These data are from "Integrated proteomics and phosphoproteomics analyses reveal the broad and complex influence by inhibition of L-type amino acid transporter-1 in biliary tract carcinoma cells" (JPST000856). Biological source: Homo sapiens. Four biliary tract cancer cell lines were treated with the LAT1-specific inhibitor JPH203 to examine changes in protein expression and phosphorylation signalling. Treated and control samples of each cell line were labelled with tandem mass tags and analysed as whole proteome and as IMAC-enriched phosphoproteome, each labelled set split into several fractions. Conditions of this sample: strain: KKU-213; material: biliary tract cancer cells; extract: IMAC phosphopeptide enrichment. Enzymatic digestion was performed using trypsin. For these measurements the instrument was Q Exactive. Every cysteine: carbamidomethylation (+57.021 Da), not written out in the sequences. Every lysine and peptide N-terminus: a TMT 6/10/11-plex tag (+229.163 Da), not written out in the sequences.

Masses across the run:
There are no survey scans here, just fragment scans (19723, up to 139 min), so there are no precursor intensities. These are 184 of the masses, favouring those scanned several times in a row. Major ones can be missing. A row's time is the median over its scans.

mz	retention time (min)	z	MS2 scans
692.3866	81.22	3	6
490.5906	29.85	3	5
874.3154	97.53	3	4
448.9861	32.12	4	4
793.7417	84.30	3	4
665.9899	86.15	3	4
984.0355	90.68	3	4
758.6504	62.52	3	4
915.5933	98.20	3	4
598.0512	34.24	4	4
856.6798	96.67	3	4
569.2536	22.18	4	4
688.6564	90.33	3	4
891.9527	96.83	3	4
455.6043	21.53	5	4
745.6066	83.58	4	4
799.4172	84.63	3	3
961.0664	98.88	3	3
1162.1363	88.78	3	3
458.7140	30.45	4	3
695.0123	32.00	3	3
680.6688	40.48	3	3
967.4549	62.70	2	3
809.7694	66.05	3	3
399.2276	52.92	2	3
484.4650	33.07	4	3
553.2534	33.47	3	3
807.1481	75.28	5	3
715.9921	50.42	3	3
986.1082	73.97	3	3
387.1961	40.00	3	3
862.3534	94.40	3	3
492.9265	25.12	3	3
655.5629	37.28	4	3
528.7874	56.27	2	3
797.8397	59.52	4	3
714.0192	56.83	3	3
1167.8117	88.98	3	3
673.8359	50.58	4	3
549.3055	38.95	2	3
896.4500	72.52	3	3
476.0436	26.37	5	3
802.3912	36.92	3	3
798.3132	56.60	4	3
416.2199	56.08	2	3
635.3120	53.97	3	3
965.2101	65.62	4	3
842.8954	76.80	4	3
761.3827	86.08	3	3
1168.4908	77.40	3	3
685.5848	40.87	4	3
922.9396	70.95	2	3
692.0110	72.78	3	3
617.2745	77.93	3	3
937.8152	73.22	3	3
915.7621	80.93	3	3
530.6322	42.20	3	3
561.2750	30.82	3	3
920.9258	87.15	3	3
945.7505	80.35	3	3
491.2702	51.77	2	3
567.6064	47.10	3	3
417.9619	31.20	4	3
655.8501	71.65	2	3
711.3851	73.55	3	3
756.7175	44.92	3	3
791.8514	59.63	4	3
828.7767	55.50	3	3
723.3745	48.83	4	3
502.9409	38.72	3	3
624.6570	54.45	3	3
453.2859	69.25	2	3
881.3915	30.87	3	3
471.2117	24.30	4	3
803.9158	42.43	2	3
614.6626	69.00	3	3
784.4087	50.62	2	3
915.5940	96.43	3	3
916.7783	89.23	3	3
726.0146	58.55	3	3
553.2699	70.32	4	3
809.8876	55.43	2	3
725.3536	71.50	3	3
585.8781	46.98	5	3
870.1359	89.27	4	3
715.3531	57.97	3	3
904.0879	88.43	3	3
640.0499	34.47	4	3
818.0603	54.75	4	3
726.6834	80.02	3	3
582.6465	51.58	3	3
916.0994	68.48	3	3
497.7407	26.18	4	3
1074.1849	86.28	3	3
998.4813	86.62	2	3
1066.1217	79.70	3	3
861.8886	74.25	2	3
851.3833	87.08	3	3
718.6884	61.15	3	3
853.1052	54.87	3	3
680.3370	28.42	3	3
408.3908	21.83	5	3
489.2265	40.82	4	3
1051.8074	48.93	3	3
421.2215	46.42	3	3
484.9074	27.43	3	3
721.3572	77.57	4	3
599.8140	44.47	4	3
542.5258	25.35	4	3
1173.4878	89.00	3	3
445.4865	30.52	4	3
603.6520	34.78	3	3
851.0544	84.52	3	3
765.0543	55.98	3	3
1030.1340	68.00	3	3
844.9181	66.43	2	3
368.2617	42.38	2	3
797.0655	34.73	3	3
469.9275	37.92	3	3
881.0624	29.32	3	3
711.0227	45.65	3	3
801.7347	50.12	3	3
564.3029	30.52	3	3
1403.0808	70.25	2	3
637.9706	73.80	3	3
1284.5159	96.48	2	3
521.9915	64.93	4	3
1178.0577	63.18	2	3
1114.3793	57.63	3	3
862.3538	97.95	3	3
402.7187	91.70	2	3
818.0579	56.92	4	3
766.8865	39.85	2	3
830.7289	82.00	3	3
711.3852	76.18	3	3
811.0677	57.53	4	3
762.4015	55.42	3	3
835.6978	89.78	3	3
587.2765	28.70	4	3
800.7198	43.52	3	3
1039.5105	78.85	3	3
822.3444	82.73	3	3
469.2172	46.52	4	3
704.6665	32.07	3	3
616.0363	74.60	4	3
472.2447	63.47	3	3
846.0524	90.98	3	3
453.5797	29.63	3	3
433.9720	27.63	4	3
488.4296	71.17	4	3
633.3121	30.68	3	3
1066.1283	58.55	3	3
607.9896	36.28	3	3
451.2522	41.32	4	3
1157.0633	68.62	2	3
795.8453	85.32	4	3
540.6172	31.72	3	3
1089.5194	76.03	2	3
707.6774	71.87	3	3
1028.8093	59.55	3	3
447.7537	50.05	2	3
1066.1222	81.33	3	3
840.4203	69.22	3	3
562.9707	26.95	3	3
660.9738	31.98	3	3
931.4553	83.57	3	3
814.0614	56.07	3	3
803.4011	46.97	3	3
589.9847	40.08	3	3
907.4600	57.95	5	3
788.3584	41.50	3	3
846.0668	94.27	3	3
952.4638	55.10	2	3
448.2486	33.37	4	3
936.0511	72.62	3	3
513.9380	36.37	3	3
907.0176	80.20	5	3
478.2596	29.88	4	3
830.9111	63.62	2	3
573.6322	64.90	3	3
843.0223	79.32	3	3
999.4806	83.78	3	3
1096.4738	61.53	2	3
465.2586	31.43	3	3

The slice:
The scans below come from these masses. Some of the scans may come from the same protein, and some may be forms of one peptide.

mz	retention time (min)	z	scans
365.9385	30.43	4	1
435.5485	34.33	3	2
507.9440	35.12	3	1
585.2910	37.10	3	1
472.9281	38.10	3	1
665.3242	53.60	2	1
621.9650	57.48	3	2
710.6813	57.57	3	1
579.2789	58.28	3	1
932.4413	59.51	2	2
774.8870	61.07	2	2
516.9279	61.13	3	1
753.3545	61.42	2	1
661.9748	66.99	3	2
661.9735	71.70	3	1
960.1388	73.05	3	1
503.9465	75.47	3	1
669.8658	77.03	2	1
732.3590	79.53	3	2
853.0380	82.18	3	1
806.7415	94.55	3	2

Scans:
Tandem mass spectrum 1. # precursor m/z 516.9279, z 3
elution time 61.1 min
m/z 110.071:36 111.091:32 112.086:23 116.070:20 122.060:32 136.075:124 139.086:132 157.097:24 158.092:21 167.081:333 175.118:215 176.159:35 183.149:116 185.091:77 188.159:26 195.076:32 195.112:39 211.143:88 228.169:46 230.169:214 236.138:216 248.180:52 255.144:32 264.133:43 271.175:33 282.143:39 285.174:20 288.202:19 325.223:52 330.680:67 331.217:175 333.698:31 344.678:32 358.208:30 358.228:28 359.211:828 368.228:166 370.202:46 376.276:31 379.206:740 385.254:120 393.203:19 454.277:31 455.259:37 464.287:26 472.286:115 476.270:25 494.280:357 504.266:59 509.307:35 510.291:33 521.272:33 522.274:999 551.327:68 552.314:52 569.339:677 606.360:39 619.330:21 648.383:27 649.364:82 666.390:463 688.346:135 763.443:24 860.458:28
Top candidate: EYPS[+79.9663]PPPSPLR (prob. 99%)
From: Protein TANC2 (TANC2, Q9HCD6)
What each peak is:
175.118  y1
288.202  y2
385.254  y3
472.286  y4
569.339  y5
285.174  y5++
666.390  y6
333.698  y6++
763.443  y7
359.211  b1
522.274  b2
619.330  b3
158.092  y1-NH3
271.175  y2-NH3
368.228  y3-NH3
454.277  y4-H2O
455.259  y4-NH3
551.327  y5-H2O
552.314  y5-NH3
648.383  y6-H2O
649.364  y6-NH3
504.266  b2-H2O
688.346  b4-H3PO4
331.217  a1
494.280  a2
157.097  int(PS-CO)
167.081  int(PS-H2O)
183.149  int(PL-CO)
185.091  int(PS)
195.112  int(PP)
211.143  int(PL)
264.133  int(PPS-H2O)
282.143  int(PPS)
112.086  immonium R-NH3
136.075  immonium Y
230.169  cleaved tag

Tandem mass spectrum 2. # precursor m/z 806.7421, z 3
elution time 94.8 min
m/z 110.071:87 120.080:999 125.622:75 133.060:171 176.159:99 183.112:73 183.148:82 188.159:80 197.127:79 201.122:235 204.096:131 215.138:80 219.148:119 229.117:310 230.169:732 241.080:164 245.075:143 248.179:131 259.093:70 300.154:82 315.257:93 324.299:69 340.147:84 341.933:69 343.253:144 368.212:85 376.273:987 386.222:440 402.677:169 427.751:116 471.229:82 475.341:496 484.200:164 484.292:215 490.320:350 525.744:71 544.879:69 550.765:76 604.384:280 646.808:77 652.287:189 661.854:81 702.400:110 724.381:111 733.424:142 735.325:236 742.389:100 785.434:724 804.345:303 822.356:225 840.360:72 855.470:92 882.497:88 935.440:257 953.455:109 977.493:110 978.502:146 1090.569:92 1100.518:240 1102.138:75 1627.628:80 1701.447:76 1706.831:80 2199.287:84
Top candidate: SS[+79.9663]PATSLFVELDEEEVK (prob. 90%); or S[+79.9663]SPATSLFVELDEEEVK (prob. 5%)
Same sequence; the site is what is uncertain.
From: Bcl-2-like protein 13 (BCL2L13, Q9BXK5)
What each peak is (top candidate):
376.273  y1
475.341  y2
604.384  y3
733.424  y4
977.493  y6
1090.569  y7
484.200  b2
652.287  b4
840.360  b6
953.455  b7
1100.518  b8
724.381  y10-H2O++
386.222  b2-H3PO4
735.325  b5-H2O
742.389  b6-H3PO4
822.356  b6-H2O
855.470  b7-H3PO4
935.440  b7-H2O
183.112  int(SL-H2O)
201.122  int(SL)
229.117  int(VE)
241.080  int(EE-H2O)
245.075  int(DE)
259.093  int(EE)
120.080  immonium F
230.169  cleaved tag

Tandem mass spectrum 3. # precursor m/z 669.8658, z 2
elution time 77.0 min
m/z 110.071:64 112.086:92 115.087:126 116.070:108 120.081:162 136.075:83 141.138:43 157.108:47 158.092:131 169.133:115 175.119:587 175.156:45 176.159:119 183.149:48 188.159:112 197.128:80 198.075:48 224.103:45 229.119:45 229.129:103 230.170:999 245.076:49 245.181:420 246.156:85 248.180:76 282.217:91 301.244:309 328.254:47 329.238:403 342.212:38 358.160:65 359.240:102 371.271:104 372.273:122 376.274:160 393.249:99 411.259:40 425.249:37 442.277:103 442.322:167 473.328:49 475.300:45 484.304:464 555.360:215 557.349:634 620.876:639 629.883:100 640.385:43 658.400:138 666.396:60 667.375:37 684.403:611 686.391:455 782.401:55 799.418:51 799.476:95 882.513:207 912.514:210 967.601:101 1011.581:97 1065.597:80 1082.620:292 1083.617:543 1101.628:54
Top candidate: VLDELT[+79.9663]LAR (prob. 99%)
From: Keratin, type I cytoskeletal 19 (KRT19, P08727) (or a close relative)
What each peak is:
175.119  y1
246.156  y2
359.240  y3
329.238  b1
442.322  b2
557.349  b3
686.391  b4
799.476  b5
157.108  y1-H2O
158.092  y1-NH3
229.129  y2-NH3
342.212  y3-NH3
442.277  y4-H3PO4
555.360  y5-H3PO4
684.403  y6-H3PO4
912.514  y8-H3PO4
882.513  b6-H3PO4
301.244  a1
658.400  a4
620.876  prec-H3PO4++
229.119  int(LD)
245.076  int(DE)
358.160  int(LDE)
112.086  immonium R-NH3
230.170  cleaved tag

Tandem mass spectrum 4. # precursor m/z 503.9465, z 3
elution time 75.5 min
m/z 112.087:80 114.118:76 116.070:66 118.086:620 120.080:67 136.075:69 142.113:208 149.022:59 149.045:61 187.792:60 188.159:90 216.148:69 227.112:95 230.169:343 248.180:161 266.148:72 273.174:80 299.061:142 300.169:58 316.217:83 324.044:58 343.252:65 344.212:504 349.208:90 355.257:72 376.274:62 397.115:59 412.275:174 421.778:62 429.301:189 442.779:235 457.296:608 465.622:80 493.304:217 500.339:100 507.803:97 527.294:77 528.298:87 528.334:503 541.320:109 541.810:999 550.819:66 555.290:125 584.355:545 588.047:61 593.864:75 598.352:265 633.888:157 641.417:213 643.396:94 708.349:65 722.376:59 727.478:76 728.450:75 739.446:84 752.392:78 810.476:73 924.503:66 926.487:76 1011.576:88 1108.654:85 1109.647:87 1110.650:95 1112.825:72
Top candidate: NLALSRES[+79.9663]LVV (prob. 99%)
From: Lipolysis-stimulated lipoprotein receptor (LSR, Q86X29)
What each peak is:
118.086  y1
344.212  b1
457.296  b2
528.334  b3
641.417  b4
728.450  b5
442.779  b6++
528.298  y5-H3PO4
541.810  b8-H3PO4++
598.352  b9-H3PO4++
316.217  a1
429.301  a2
500.339  a3
112.087  immonium R-NH3
230.169  cleaved tag

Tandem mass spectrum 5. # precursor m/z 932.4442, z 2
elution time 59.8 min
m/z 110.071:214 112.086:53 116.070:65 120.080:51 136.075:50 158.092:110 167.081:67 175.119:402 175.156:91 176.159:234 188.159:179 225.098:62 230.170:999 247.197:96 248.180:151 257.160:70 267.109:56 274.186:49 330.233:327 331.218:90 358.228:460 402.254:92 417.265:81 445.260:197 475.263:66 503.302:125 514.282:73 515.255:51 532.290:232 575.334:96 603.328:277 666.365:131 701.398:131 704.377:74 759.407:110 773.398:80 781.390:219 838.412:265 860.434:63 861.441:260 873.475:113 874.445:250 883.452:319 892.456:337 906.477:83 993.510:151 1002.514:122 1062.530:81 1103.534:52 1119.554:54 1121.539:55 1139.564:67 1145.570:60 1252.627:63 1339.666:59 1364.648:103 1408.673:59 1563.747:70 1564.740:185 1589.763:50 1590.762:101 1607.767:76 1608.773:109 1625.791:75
Top candidate: QSSATS[+79.9663]SFGGLGGGSVR (prob. 95%)
From: Keratin, type I cytoskeletal 19 (KRT19, P08727) (or a close relative)
What each peak is:
175.119  y1
274.186  y2
475.263  y5
759.407  y9
906.477  y10
993.510  y11
358.228  b1
445.260  b2
532.290  b3
603.328  b4
704.377  b5
158.092  y1-NH3
257.160  y2-NH3
515.255  y6-NH3
1062.530  y12-H3PO4
1408.673  y16-H3PO4
514.282  b3-H2O
773.398  b6-H3PO4
860.434  b7-H3PO4
1121.539  b10-H3PO4
330.233  a1
417.265  a2
575.334  a4
883.452  prec-H3PO4++
112.086  immonium R-NH3
120.080  immonium F
230.170  cleaved tag

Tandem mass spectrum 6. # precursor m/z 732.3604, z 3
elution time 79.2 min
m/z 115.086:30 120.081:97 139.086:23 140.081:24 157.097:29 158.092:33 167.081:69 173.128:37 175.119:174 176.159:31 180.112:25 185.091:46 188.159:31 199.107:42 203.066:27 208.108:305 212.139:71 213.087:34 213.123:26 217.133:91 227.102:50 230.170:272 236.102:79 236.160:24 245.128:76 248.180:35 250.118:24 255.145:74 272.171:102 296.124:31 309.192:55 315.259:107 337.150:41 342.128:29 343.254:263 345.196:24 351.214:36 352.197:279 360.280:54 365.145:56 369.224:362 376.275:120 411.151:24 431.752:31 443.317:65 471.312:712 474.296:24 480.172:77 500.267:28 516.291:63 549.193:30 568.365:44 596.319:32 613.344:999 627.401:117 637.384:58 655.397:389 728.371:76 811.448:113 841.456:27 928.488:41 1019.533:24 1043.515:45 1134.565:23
Top candidate: not identified

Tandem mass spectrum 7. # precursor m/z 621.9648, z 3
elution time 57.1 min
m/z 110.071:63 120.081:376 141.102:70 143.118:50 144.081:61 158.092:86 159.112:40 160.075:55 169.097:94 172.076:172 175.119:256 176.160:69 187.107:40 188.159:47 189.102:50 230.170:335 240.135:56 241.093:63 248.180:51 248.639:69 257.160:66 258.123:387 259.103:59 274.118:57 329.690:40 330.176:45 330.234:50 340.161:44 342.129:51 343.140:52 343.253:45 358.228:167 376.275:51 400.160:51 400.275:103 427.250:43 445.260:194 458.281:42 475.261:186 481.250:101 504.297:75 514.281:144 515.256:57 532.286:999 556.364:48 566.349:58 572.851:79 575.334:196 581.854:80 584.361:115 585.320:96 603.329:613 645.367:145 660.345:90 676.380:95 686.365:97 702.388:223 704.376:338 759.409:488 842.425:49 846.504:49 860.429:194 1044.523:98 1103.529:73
The same neutral mass as scan 5, at another charge, but 3 min earlier. Recurring here: scan 5's b1, b2, b4, b5, y1, y5 and y9.
Top candidate: QSSATS[+79.9663]SFGGLGGGSVR (prob. 60%); or QSSATSS[+79.9663]FGGLGGGSVR (prob. 35%)
Same sequence; the site is what is uncertain.
From: Keratin, type I cytoskeletal 19 (KRT19, P08727) (or a close relative)
What each peak is (top candidate):
175.119  y1
475.261  y5
645.367  y7
702.388  y8
759.409  y9
358.228  b1
445.260  b2
603.329  b4
704.376  b5
158.092  y1-NH3
257.160  y2-NH3
515.256  y6-NH3
427.250  b2-H2O
514.281  b3-H2O
585.320  b4-H2O
686.365  b5-H2O
860.429  b7-H3PO4
330.234  a1
504.297  a3
575.334  a4
676.380  a5
159.112  int(SV-CO)
169.097  int(SV-H2O)
187.107  int(SV)
259.103  int(GGGS)
120.081  immonium F
230.170  cleaved tag

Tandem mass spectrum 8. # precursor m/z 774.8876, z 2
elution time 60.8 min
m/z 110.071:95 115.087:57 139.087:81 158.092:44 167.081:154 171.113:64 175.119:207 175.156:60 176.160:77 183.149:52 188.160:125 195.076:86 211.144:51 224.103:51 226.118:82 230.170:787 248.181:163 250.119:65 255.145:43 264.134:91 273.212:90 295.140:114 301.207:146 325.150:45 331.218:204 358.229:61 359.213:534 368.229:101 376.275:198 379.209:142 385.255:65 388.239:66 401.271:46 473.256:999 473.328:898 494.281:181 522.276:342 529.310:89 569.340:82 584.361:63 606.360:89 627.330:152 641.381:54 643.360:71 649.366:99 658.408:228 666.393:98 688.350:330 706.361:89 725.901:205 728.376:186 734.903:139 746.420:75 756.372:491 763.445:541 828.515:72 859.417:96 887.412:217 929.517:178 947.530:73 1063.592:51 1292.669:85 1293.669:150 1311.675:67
Same neutral mass as scan 1, at another charge and at about the same time. Shared peaks include that scan's b1, b2, y1, y3, y5, y6 and y7.
Top candidate: EYPS[+79.9663]PPPSPLR (prob. 99%)
From: Protein TANC2 (TANC2, Q9HCD6)
What each peak is:
175.119  y1
385.255  y3
569.340  y5
666.393  y6
763.445  y7
359.213  b1
522.276  b2
158.092  y1-NH3
368.229  y3-NH3
649.366  y6-NH3
746.420  y7-NH3
929.517  y9-H3PO4
688.350  b4-H3PO4
331.218  a1
494.281  a2
725.901  prec-H3PO4++
230.170  cleaved tag

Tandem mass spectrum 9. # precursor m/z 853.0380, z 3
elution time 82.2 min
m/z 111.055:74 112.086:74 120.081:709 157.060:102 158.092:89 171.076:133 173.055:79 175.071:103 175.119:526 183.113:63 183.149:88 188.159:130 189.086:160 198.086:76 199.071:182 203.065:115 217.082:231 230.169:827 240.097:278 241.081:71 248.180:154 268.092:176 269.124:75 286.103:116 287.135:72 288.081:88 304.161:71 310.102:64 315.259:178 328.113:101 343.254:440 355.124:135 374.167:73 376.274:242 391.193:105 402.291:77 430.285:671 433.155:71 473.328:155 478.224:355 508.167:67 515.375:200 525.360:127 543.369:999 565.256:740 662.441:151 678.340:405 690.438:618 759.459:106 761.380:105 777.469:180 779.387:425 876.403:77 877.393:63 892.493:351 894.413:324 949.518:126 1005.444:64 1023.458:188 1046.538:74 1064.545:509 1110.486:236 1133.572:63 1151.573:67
Top candidate: LSLFSDGDSS[+79.9663]ESEDTLSSSER (prob. 85%); or LSLFSDGDS[+79.9663]SESEDTLSSSER (prob. 10%)
Same sequence; the site is what is uncertain.
From: Serine/threonine-protein kinase VRK3 (VRK3, Q8IV63)
What each peak is (top candidate):
175.119  y1
304.161  y2
391.193  y3
478.224  y4
565.256  y5
678.340  y6
779.387  y7
894.413  y8
1023.458  y9
1110.486  y10
343.254  b1
430.285  b2
543.369  b3
690.438  b4
777.469  b5
892.493  b6
949.518  b7
1064.545  b8
1151.573  b9
158.092  y1-NH3
287.135  y2-NH3
374.167  y3-NH3
761.380  y7-H2O
876.403  y8-H2O
877.393  y8-NH3
1005.444  y9-H2O
525.360  b3-H2O
759.459  b5-H2O
1046.538  b8-H2O
1133.572  b9-H2O
315.259  a1
402.291  a2
515.375  a3
662.441  a4
157.060  int(SS-H2O)
173.055  int(DG)
175.071  int(SS)
189.086  int(ES-CO)
199.071  int(ES-H2O)
203.065  int(SD)
217.082  int(ES)
288.081  int(DGD)
433.155  int(SEDT)
112.086  immonium R-NH3
120.081  immonium F
230.169  cleaved tag

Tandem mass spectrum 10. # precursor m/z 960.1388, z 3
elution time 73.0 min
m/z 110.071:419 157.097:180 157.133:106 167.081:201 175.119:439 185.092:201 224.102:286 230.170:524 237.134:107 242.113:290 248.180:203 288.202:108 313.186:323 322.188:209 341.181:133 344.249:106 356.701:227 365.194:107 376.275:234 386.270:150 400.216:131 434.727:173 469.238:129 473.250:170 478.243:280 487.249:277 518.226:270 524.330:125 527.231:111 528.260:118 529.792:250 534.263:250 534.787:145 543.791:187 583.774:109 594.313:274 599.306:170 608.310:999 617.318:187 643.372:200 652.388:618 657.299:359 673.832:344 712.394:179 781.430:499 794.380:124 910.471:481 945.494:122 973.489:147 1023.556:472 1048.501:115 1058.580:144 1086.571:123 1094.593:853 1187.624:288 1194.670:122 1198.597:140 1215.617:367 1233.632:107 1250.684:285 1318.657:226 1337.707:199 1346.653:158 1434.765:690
Top candidate: RQES[+79.9663]SSSLEMPSGVALEEGAHVLR (prob. 90%); or RQESS[+79.9663]SSLEMPSGVALEEGAHVLR (prob. 10%)
Same sequence; the site is what is uncertain.
From: Trafficking protein particle complex subunit 10 (TRAPPC10, P48553)
What each peak is (top candidate):
175.119  y1
288.202  y2
524.330  y4
652.388  y6
781.430  y7
910.471  y8
1023.556  y9
1094.593  y10
1250.684  y12
1337.707  y13
1434.765  y14
386.270  b1
643.372  b3
322.188  b3++
657.299  b9++
313.186  b3-H2O++
712.394  b4-H3PO4
356.701  b4-H3PO4++
400.216  b5-H3PO4++
973.489  b7-H3PO4
487.249  b7-H3PO4++
527.231  b7-H2O++
1086.571  b8-H3PO4
543.791  b8-H3PO4++
583.774  b8-H2O++
1215.617  b9-H3PO4
608.310  b9-H3PO4++
1346.653  b10-H3PO4
673.832  b10-H3PO4++
794.380  b13-H3PO4++
157.097  int(GV)
167.081  int(PS-H2O)
185.092  int(PS)
224.102  int(PSG-H2O)
237.134  int(HV)
242.113  int(PSG)
341.181  int(PSGV)
365.194  int(GAHV)
110.071  immonium H
230.170  cleaved tag

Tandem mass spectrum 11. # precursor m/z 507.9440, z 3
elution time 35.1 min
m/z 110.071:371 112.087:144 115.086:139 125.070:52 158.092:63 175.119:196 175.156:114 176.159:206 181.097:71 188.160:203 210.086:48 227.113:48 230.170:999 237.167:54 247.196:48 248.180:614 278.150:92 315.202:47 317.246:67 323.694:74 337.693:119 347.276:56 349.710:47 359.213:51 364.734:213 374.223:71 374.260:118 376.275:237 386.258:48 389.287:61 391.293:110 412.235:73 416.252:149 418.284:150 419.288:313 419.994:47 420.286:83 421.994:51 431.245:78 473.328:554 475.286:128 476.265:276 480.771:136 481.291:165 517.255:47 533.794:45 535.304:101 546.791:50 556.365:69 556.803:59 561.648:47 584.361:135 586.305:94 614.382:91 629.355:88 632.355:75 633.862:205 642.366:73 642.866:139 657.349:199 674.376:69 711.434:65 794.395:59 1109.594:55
Top candidate: GSGSRPPT[+79.9663]PK (prob. 99%)
From: Serine/threonine-protein kinase VRK3 (VRK3, Q8IV63)
What each peak is:
376.275  y1
473.328  y2
237.167  y2++
374.223  b2
431.245  b3
674.376  b5
337.693  b5++
556.365  y3-H3PO4
657.349  b5-NH3
476.265  b8-H3PO4++
475.286  prec-H3PO4+++
112.087  immonium R-NH3
230.170  cleaved tag

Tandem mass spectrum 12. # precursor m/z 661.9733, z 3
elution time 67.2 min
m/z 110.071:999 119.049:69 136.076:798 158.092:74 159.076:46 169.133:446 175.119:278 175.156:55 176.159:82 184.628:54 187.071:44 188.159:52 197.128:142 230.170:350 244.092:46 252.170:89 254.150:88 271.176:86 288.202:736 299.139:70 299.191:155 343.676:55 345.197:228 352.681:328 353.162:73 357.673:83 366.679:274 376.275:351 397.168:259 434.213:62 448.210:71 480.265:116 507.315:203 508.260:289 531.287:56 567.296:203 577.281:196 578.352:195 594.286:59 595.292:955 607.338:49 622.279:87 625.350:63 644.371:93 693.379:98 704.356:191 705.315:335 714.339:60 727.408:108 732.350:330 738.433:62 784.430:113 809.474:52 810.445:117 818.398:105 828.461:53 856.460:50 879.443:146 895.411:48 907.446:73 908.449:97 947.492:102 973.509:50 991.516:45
Top candidate: DYSHYYTT[+79.9663]IQDLR (prob. 80%); or DYSHYYT[+79.9663]TIQDLR (prob. 10%)
Same sequence; the site is what is uncertain.
From: Keratin, type I cytoskeletal 19 (KRT19, P08727) (or a close relative)
What each peak is (top candidate):
175.119  y1
288.202  y2
531.287  y4
644.371  y5
345.197  b1
508.260  b2
595.292  b3
732.350  b4
366.679  b4++
895.411  b5
448.210  b5++
158.092  y1-NH3
271.176  y2-NH3
727.408  y6-H3PO4
828.461  y7-H3PO4
991.516  y8-H3PO4
577.281  b3-H2O
714.339  b4-H2O
357.673  b4-H2O++
480.265  a2
567.296  a3
704.356  a4
244.092  int(QD)
110.071  immonium H
136.076  immonium Y
230.170  cleaved tag

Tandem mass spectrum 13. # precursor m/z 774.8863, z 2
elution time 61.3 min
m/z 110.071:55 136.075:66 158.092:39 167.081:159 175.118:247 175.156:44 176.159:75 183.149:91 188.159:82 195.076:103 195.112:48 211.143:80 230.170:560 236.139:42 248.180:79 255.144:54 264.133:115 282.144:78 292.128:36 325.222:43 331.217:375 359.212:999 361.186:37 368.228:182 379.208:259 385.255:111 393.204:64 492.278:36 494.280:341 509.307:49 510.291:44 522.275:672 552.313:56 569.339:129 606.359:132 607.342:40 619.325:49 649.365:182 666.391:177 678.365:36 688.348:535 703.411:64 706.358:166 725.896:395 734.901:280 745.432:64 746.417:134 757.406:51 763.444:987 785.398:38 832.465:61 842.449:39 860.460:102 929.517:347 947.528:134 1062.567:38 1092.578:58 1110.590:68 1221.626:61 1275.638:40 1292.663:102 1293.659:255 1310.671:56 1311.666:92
The same precursor as scan 8. Shared peaks include scan 8's b1, b2, y1, y3, y5, y6 and y7.
Top candidate: EYPS[+79.9663]PPPSPLR (prob. 99%)
From: Protein TANC2 (TANC2, Q9HCD6)
What each peak is:
175.118  y1
385.255  y3
569.339  y5
666.391  y6
763.444  y7
359.212  b1
522.275  b2
619.325  b3
158.092  y1-NH3
368.228  y3-NH3
552.313  y5-NH3
649.365  y6-NH3
745.432  y7-H2O
746.417  y7-NH3
832.465  y8-H3PO4
929.517  y9-H3PO4
1092.578  y10-H3PO4
688.348  b4-H3PO4
785.398  b5-H3PO4
331.217  a1
494.280  a2
725.896  prec-H3PO4++
183.149  int(PL-CO)
195.112  int(PP)
211.143  int(PL)
264.133  int(PPS-H2O)
282.144  int(PPS)
492.278  int(PPSPL)
136.075  immonium Y
230.170  cleaved tag

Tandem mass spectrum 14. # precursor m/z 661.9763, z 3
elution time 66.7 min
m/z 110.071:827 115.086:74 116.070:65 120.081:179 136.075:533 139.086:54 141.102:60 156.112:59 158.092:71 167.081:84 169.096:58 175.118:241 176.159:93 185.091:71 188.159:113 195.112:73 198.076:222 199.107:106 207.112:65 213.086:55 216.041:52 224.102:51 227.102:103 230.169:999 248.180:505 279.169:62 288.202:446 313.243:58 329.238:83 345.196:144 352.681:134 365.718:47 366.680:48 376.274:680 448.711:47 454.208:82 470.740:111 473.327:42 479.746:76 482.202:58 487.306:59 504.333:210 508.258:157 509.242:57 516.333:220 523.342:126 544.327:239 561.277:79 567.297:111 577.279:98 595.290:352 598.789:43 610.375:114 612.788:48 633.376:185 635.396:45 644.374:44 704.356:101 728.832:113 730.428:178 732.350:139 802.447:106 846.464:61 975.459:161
Top candidate: DYSHYY[+79.9663]TTIQDLR (prob. 75%); or DYSHY[+79.9663]YTTIQDLR (prob. 25%)
Same sequence; the site is what is uncertain.
From: Keratin, type I cytoskeletal 19 (KRT19, P08727) (or a close relative)
What each peak is (top candidate):
175.118  y1
288.202  y2
644.374  y5
846.464  y7
345.196  b1
508.258  b2
595.290  b3
732.350  b4
366.680  b4++
158.092  y1-NH3
577.279  b3-H2O
567.297  a3
704.356  a4
110.071  immonium H
136.075  immonium Y
216.041  immonium Y(ph)
230.169  cleaved tag

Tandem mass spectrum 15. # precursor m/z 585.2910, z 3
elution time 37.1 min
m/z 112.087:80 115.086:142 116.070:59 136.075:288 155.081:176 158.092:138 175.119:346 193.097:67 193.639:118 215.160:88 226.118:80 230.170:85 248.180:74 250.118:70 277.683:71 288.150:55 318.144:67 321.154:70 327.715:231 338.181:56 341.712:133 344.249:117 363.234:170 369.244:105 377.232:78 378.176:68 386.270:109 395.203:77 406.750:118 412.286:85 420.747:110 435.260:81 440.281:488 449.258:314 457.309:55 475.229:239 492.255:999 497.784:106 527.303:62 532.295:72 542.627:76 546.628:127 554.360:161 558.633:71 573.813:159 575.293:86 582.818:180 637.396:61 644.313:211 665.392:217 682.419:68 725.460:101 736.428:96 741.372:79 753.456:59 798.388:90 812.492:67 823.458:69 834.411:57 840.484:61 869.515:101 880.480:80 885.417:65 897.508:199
Top candidate: RAPQASGPST[+79.9663]PGYR (prob. 90%); or RAPQASGPS[+79.9663]TPGYR (prob. 5%)
Same sequence; the site is what is uncertain.
From: Zinc finger protein ZXDC (ZXDC, Q2QGD7)
What each peak is (top candidate):
175.119  y1
338.181  y2
395.203  y3
492.255  y4
386.270  b1
193.639  b1++
457.309  b2
554.360  b3
277.683  b3++
682.419  b4
341.712  b4++
753.456  b5
377.232  b5++
840.484  b6
420.747  b6++
897.508  b7
449.258  b7++
497.784  b8++
158.092  y1-NH3
321.154  y2-NH3
378.176  y3-NH3
475.229  y4-NH3
575.293  y5-H3PO4
288.150  y5-H3PO4++
440.281  b2-NH3
665.392  b4-NH3
736.428  b5-NH3
823.458  b6-NH3
880.480  b7-NH3
532.295  b9-H2O++
582.818  b10-H3PO4++
725.460  a5
812.492  a6
869.515  a7
155.081  int(GP)
226.118  int(PQ)
318.144  int(PGY)
112.087  immonium R-NH3
136.075  immonium Y
230.170  cleaved tag

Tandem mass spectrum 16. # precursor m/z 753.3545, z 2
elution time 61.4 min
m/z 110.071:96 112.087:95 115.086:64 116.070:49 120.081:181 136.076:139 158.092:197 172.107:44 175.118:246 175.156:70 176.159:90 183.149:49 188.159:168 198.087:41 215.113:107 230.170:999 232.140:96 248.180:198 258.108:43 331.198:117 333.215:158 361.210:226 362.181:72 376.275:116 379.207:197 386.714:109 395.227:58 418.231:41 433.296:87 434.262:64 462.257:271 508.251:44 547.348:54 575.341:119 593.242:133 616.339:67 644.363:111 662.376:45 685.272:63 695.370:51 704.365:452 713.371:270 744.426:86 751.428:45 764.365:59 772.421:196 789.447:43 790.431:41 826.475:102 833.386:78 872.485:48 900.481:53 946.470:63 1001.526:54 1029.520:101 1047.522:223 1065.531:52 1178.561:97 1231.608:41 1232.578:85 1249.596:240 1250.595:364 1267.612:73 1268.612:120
Top candidate: MTIS[+79.9663]QQEFGR (prob. 99%)
From: 26S proteasome non-ATPase regulatory subunit 4 (PSMD4, P55036)
What each peak is:
175.118  y1
232.140  y2
379.207  y3
508.251  y4
764.365  y6
361.210  b1
462.257  b2
575.341  b3
158.092  y1-NH3
215.113  y2-NH3
362.181  y3-NH3
833.386  y7-H3PO4
946.470  y8-H3PO4
1047.522  y9-H3PO4
644.363  b4-H3PO4
772.421  b5-H3PO4
900.481  b6-H3PO4
1029.520  b7-H3PO4
333.215  a1
434.262  a2
547.348  a3
704.365  prec-H3PO4++
258.108  int(QE)
112.087  immonium R-NH3
120.081  immonium F
230.170  cleaved tag

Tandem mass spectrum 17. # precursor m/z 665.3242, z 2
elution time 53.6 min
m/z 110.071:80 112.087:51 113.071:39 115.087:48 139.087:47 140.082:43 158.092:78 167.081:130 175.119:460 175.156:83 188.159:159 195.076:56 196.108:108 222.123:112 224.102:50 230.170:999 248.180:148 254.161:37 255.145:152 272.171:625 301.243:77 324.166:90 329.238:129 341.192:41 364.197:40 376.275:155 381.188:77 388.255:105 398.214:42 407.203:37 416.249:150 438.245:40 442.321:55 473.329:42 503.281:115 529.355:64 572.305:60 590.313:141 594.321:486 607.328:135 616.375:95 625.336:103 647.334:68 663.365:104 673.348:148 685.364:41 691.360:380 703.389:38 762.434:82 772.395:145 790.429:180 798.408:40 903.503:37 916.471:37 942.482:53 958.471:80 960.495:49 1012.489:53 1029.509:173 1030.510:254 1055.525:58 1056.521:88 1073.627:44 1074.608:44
Top candidate: WSSTVTS[+79.9663]PR (prob. 98%)
From: Serine/threonine-protein kinase VRK3 (VRK3, Q8IV63)
What each peak is:
175.119  y1
272.171  y2
416.249  b1
503.281  b2
590.313  b3
691.360  b4
790.429  b5
158.092  y1-NH3
254.161  y2-H2O
255.145  y2-NH3
341.192  y3-H3PO4
572.305  b3-H2O
673.348  b4-H2O
960.495  b7-H3PO4
388.255  a1
663.365  a4
762.434  a5
112.087  immonium R-NH3
230.170  cleaved tag

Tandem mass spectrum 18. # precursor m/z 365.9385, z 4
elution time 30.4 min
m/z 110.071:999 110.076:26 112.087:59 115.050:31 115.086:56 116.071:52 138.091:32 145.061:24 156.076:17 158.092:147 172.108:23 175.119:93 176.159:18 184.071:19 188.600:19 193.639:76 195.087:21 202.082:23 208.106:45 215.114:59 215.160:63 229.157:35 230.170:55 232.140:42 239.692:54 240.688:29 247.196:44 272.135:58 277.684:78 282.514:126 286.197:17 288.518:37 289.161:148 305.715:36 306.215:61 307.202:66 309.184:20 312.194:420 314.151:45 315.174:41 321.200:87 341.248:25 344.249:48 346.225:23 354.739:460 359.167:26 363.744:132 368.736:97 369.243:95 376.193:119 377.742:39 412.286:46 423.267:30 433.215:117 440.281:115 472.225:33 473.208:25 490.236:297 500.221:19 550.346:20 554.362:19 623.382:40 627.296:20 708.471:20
Top candidate: RAPS[+79.9663]IHGGSGGR (prob. 99%)
From: Keratin, type I cytoskeletal 19 (KRT19, P08727) (or a close relative)
What each peak is:
175.119  y1
232.140  y2
289.161  y3
376.193  y4
188.600  y4++
433.215  y5
490.236  y6
627.296  y7
314.151  y7++
193.639  b1++
229.157  b2++
554.362  b3
277.684  b3++
158.092  y1-NH3
215.114  y2-NH3
272.135  y3-NH3
208.106  y5-H2O++
472.225  y6-H2O
473.208  y6-NH3
440.281  b2-NH3
623.382  b4-H3PO4
312.194  b4-H3PO4++
368.736  b5-H3PO4++
115.050  int(GG)
145.061  int(GS)
184.071  int(GGS-H2O)
195.087  int(HG)
202.082  int(GGS)
110.071  immonium H
112.087  immonium R-NH3
230.170  cleaved tag

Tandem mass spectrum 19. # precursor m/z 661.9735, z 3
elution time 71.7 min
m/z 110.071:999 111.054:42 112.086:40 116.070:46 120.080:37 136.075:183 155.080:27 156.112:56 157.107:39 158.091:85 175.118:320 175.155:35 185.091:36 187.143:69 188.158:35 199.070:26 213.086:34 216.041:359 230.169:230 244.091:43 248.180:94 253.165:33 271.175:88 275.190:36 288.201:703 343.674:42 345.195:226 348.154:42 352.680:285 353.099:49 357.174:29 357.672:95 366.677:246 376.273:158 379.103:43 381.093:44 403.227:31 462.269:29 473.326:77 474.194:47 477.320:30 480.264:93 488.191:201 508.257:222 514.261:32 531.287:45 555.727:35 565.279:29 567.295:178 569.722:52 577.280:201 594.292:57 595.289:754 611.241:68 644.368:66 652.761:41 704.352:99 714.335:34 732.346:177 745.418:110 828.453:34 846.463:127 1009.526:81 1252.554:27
Top candidate: DYSHY[+79.9663]YTTIQDLR (prob. 98%)
From: Keratin, type I cytoskeletal 19 (KRT19, P08727) (or a close relative)
What each peak is:
175.118  y1
288.201  y2
403.227  y3
531.287  y4
644.368  y5
745.418  y6
846.463  y7
1009.526  y8
1252.554  y9
345.195  b1
508.257  b2
595.289  b3
732.346  b4
366.677  b4++
488.191  b5++
569.722  b6++
157.107  y1-H2O
158.091  y1-NH3
271.175  y2-NH3
514.261  y4-NH3
828.453  y7-H2O
577.280  b3-H2O
714.335  b4-H2O
357.672  b4-H2O++
611.241  b7-H2O++
480.264  a2
567.295  a3
704.352  a4
244.091  int(QD)
353.099  int(HY[+79.9663]-CO)
357.174  int(IQD)
381.093  int(HY[+79.9663])
110.071  immonium H
112.086  immonium R-NH3
136.075  immonium Y
216.041  immonium Y(ph)
230.169  cleaved tag

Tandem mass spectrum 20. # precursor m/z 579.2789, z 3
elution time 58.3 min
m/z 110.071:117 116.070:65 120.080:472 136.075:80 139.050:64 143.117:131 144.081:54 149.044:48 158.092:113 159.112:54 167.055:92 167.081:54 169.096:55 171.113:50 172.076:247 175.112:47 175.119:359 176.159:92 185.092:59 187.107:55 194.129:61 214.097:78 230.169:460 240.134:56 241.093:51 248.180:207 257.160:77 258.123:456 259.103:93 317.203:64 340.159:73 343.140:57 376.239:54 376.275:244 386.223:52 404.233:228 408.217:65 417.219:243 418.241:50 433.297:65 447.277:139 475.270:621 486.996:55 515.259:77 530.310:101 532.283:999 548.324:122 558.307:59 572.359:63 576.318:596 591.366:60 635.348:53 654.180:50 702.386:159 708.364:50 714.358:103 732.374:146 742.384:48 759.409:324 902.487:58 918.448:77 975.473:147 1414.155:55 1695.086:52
Top candidate: SSATS[+79.9663]SFGGLGGGSVR (prob. 50%); or SSATSS[+79.9663]FGGLGGGSVR (prob. 50%)
Same sequence; the site is what is uncertain.
From: Keratin, type I cytoskeletal 19 (KRT19, P08727) (or a close relative)
What each peak is (top candidate):
175.119  y1
418.241  y4
532.283  y6
702.386  y8
759.409  y9
317.203  b1
404.233  b2
475.270  b3
576.318  b4
158.092  y1-NH3
257.160  y2-NH3
515.259  y6-NH3
742.384  y9-NH3
386.223  b2-H2O
558.307  b4-H2O
732.374  b6-H3PO4
376.239  a2
447.277  a3
548.324  a4
143.117  int(GL-CO)
159.112  int(SV-CO)
169.096  int(SV-H2O)
171.113  int(GL)
187.107  int(SV)
259.103  int(GGGS)
120.080  immonium F
230.169  cleaved tag

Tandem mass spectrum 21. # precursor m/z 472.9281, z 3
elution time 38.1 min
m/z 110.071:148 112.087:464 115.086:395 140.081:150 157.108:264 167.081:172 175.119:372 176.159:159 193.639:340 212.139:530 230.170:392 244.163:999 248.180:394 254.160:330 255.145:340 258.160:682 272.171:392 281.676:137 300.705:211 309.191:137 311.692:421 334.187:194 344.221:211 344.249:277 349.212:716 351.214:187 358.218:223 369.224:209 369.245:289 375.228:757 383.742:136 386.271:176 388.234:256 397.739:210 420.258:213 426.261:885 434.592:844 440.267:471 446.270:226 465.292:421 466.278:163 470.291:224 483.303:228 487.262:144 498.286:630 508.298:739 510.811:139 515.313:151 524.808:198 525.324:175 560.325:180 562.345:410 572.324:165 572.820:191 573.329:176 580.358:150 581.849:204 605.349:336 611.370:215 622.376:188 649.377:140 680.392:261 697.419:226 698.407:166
Top candidate: RELS[+79.9663]PPRPR (prob. 99%)
From: Dual specificity protein phosphatase 9 (DUSP9, Q99956)
What each peak is:
175.119  y1
272.171  y2
525.324  y4
622.376  y5
311.692  y5++
386.271  b1
193.639  b1++
515.313  b2
258.160  b2++
157.108  y1-H2O
254.160  y2-H2O
255.145  y2-NH3
508.298  y4-NH3
605.349  y5-NH3
498.286  b2-NH3
611.370  b3-NH3
697.419  b4-H3PO4
349.212  b4-H3PO4++
397.739  b5-H3PO4++
446.270  b6-H3PO4++
440.267  prec-H3PO4+++
351.214  int(PPR)
112.087  immonium R-NH3
230.170  cleaved tag

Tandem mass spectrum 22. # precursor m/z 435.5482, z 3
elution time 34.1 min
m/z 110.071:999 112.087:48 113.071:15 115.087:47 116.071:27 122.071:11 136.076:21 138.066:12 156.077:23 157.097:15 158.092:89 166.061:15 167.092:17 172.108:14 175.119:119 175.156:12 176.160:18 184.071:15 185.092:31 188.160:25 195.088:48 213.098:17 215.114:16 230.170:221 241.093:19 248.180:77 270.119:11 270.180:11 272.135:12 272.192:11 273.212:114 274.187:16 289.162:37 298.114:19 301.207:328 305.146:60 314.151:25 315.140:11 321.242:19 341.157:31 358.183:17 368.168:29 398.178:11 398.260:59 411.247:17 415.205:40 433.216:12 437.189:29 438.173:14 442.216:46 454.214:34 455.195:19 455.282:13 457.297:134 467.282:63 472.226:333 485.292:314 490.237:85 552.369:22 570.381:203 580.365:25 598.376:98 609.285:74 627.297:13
Compared with scan 18, this peptide measures about 156.10 Da lighter. The peaks in common include that scan's y1 and y3. Shifted by that mass: scan 18's b3 to 398.260 (b2 here).
Top candidate: APSIHGGS[+79.9663]GGR (prob. 95%)
From: Keratin, type I cytoskeletal 19 (KRT19, P08727) (or a close relative)
What each peak is:
175.119  y1
289.162  y3
301.207  b1
398.260  b2
485.292  b3
598.376  b4
158.092  y1-NH3
215.114  y2-NH3
272.135  y3-NH3
358.183  y4-H3PO4
415.205  y5-H3PO4
472.226  y6-H3PO4
609.285  y7-H3PO4
305.146  y7-H3PO4++
467.282  b3-H2O
580.365  b4-H2O
273.212  a1
457.297  a3
570.381  a4
157.097  int(PS-CO)
167.092  int(HG-CO)
185.092  int(PS)
195.088  int(HG)
110.071  immonium H
112.087  immonium R-NH3
230.170  cleaved tag

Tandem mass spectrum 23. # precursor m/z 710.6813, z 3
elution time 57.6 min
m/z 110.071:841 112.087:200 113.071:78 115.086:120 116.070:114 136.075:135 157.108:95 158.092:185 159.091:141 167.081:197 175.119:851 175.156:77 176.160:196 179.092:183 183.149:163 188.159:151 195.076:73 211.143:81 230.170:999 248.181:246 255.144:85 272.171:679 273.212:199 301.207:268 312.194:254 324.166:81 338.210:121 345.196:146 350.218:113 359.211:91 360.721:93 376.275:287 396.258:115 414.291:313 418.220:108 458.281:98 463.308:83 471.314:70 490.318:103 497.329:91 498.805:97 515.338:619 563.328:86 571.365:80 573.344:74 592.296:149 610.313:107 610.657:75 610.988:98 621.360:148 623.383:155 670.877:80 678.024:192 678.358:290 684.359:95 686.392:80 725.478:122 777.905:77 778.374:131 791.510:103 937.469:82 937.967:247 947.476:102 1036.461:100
Top candidate: ALTPIRDEEWGGHS[+79.9663]PR (prob. 99%)
From: Lipolysis-stimulated lipoprotein receptor (LSR, Q86X29)
What each peak is:
175.119  y1
272.171  y2
301.207  b1
414.291  b2
515.338  b3
725.478  b5
498.805  b7++
563.328  b8++
777.905  b12++
157.108  y1-H2O
158.092  y1-NH3
255.144  y2-NH3
592.296  y6-H3PO4
778.374  y7-H3PO4
1036.461  y9-H3PO4
497.329  b3-H2O
273.212  a1
678.024  prec-H3PO4+++
183.149  int(PI-CO)
211.143  int(PI)
312.194  int(LTP)
110.071  immonium H
112.087  immonium R-NH3
159.091  immonium W
230.170  cleaved tag
678.358  prec-H3PO4+++ isotope

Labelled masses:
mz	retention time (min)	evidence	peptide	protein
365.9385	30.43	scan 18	RAPS[+79.9663]IHGGSGGR	KRT19 (or a close relative)
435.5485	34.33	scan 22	APSIHGGS[+79.9663]GGR	KRT19 (or a close relative)
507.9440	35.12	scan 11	GSGSRPPT[+79.9663]PK	VRK3
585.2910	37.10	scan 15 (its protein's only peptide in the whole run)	RAPQASGPST[+79.9663]PGYR (site uncertain)	ZXDC (rests on one peptide)
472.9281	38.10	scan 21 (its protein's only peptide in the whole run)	RELS[+79.9663]PPRPR	DUSP9 (rests on one peptide)
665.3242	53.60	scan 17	WSSTVTS[+79.9663]PR	VRK3
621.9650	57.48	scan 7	QSSATS[+79.9663]SFGGLGGGSVR (site uncertain)	KRT19 (or a close relative)
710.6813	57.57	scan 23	ALTPIRDEEWGGHS[+79.9663]PR	LSR
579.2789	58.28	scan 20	SSATS[+79.9663]SFGGLGGGSVR (site uncertain)	KRT19 (or a close relative)
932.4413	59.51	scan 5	QSSATS[+79.9663]SFGGLGGGSVR	KRT19 (or a close relative)
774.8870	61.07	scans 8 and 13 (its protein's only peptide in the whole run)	EYPS[+79.9663]PPPSPLR	TANC2 (rests on one peptide)
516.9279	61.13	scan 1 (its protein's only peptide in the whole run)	EYPS[+79.9663]PPPSPLR	TANC2 (rests on one peptide)
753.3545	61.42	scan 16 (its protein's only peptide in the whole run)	MTIS[+79.9663]QQEFGR	PSMD4 (rests on one peptide)
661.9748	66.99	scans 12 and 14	DYSHYYTT[+79.9663]IQDLR (site uncertain)	KRT19 (or a close relative)
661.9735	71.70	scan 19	DYSHY[+79.9663]YTTIQDLR	KRT19 (or a close relative)
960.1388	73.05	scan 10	RQES[+79.9663]SSSLEMPSGVALEEGAHVLR (site uncertain)	TRAPPC10
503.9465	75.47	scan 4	NLALSRES[+79.9663]LVV	LSR
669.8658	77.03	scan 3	VLDELT[+79.9663]LAR	KRT19 (or a close relative)
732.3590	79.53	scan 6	unknown	-
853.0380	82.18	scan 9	LSLFSDGDSS[+79.9663]ESEDTLSSSER (site uncertain)	VRK3
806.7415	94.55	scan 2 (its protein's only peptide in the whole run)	SS[+79.9663]PATSLFVELDEEEVK (site uncertain)	BCL2L13 (rests on one peptide)

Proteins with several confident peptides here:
- Scans 3, 5, 7, 12, 14, 18, 19, 20 and 22: 6 peptides of Keratin, type I cytoskeletal 19 (KRT19, P08727). These scans cover residues 8-24, 32-43, 126-138 and 189-197 of its 400 residues. 1 of the peptides could also come from a close relative.
- Scans 4 and 23: 2 peptides of Lipolysis-stimulated lipoprotein receptor (LSR, Q86X29). These scans cover residues 451-466 and 639-649 of its 649 residues.
- Scans 9, 11 and 17: 3 peptides of Serine/threonine-protein kinase VRK3 (VRK3, Q8IV63). These scans cover residues 65-94 and 97-106 of its 474 residues.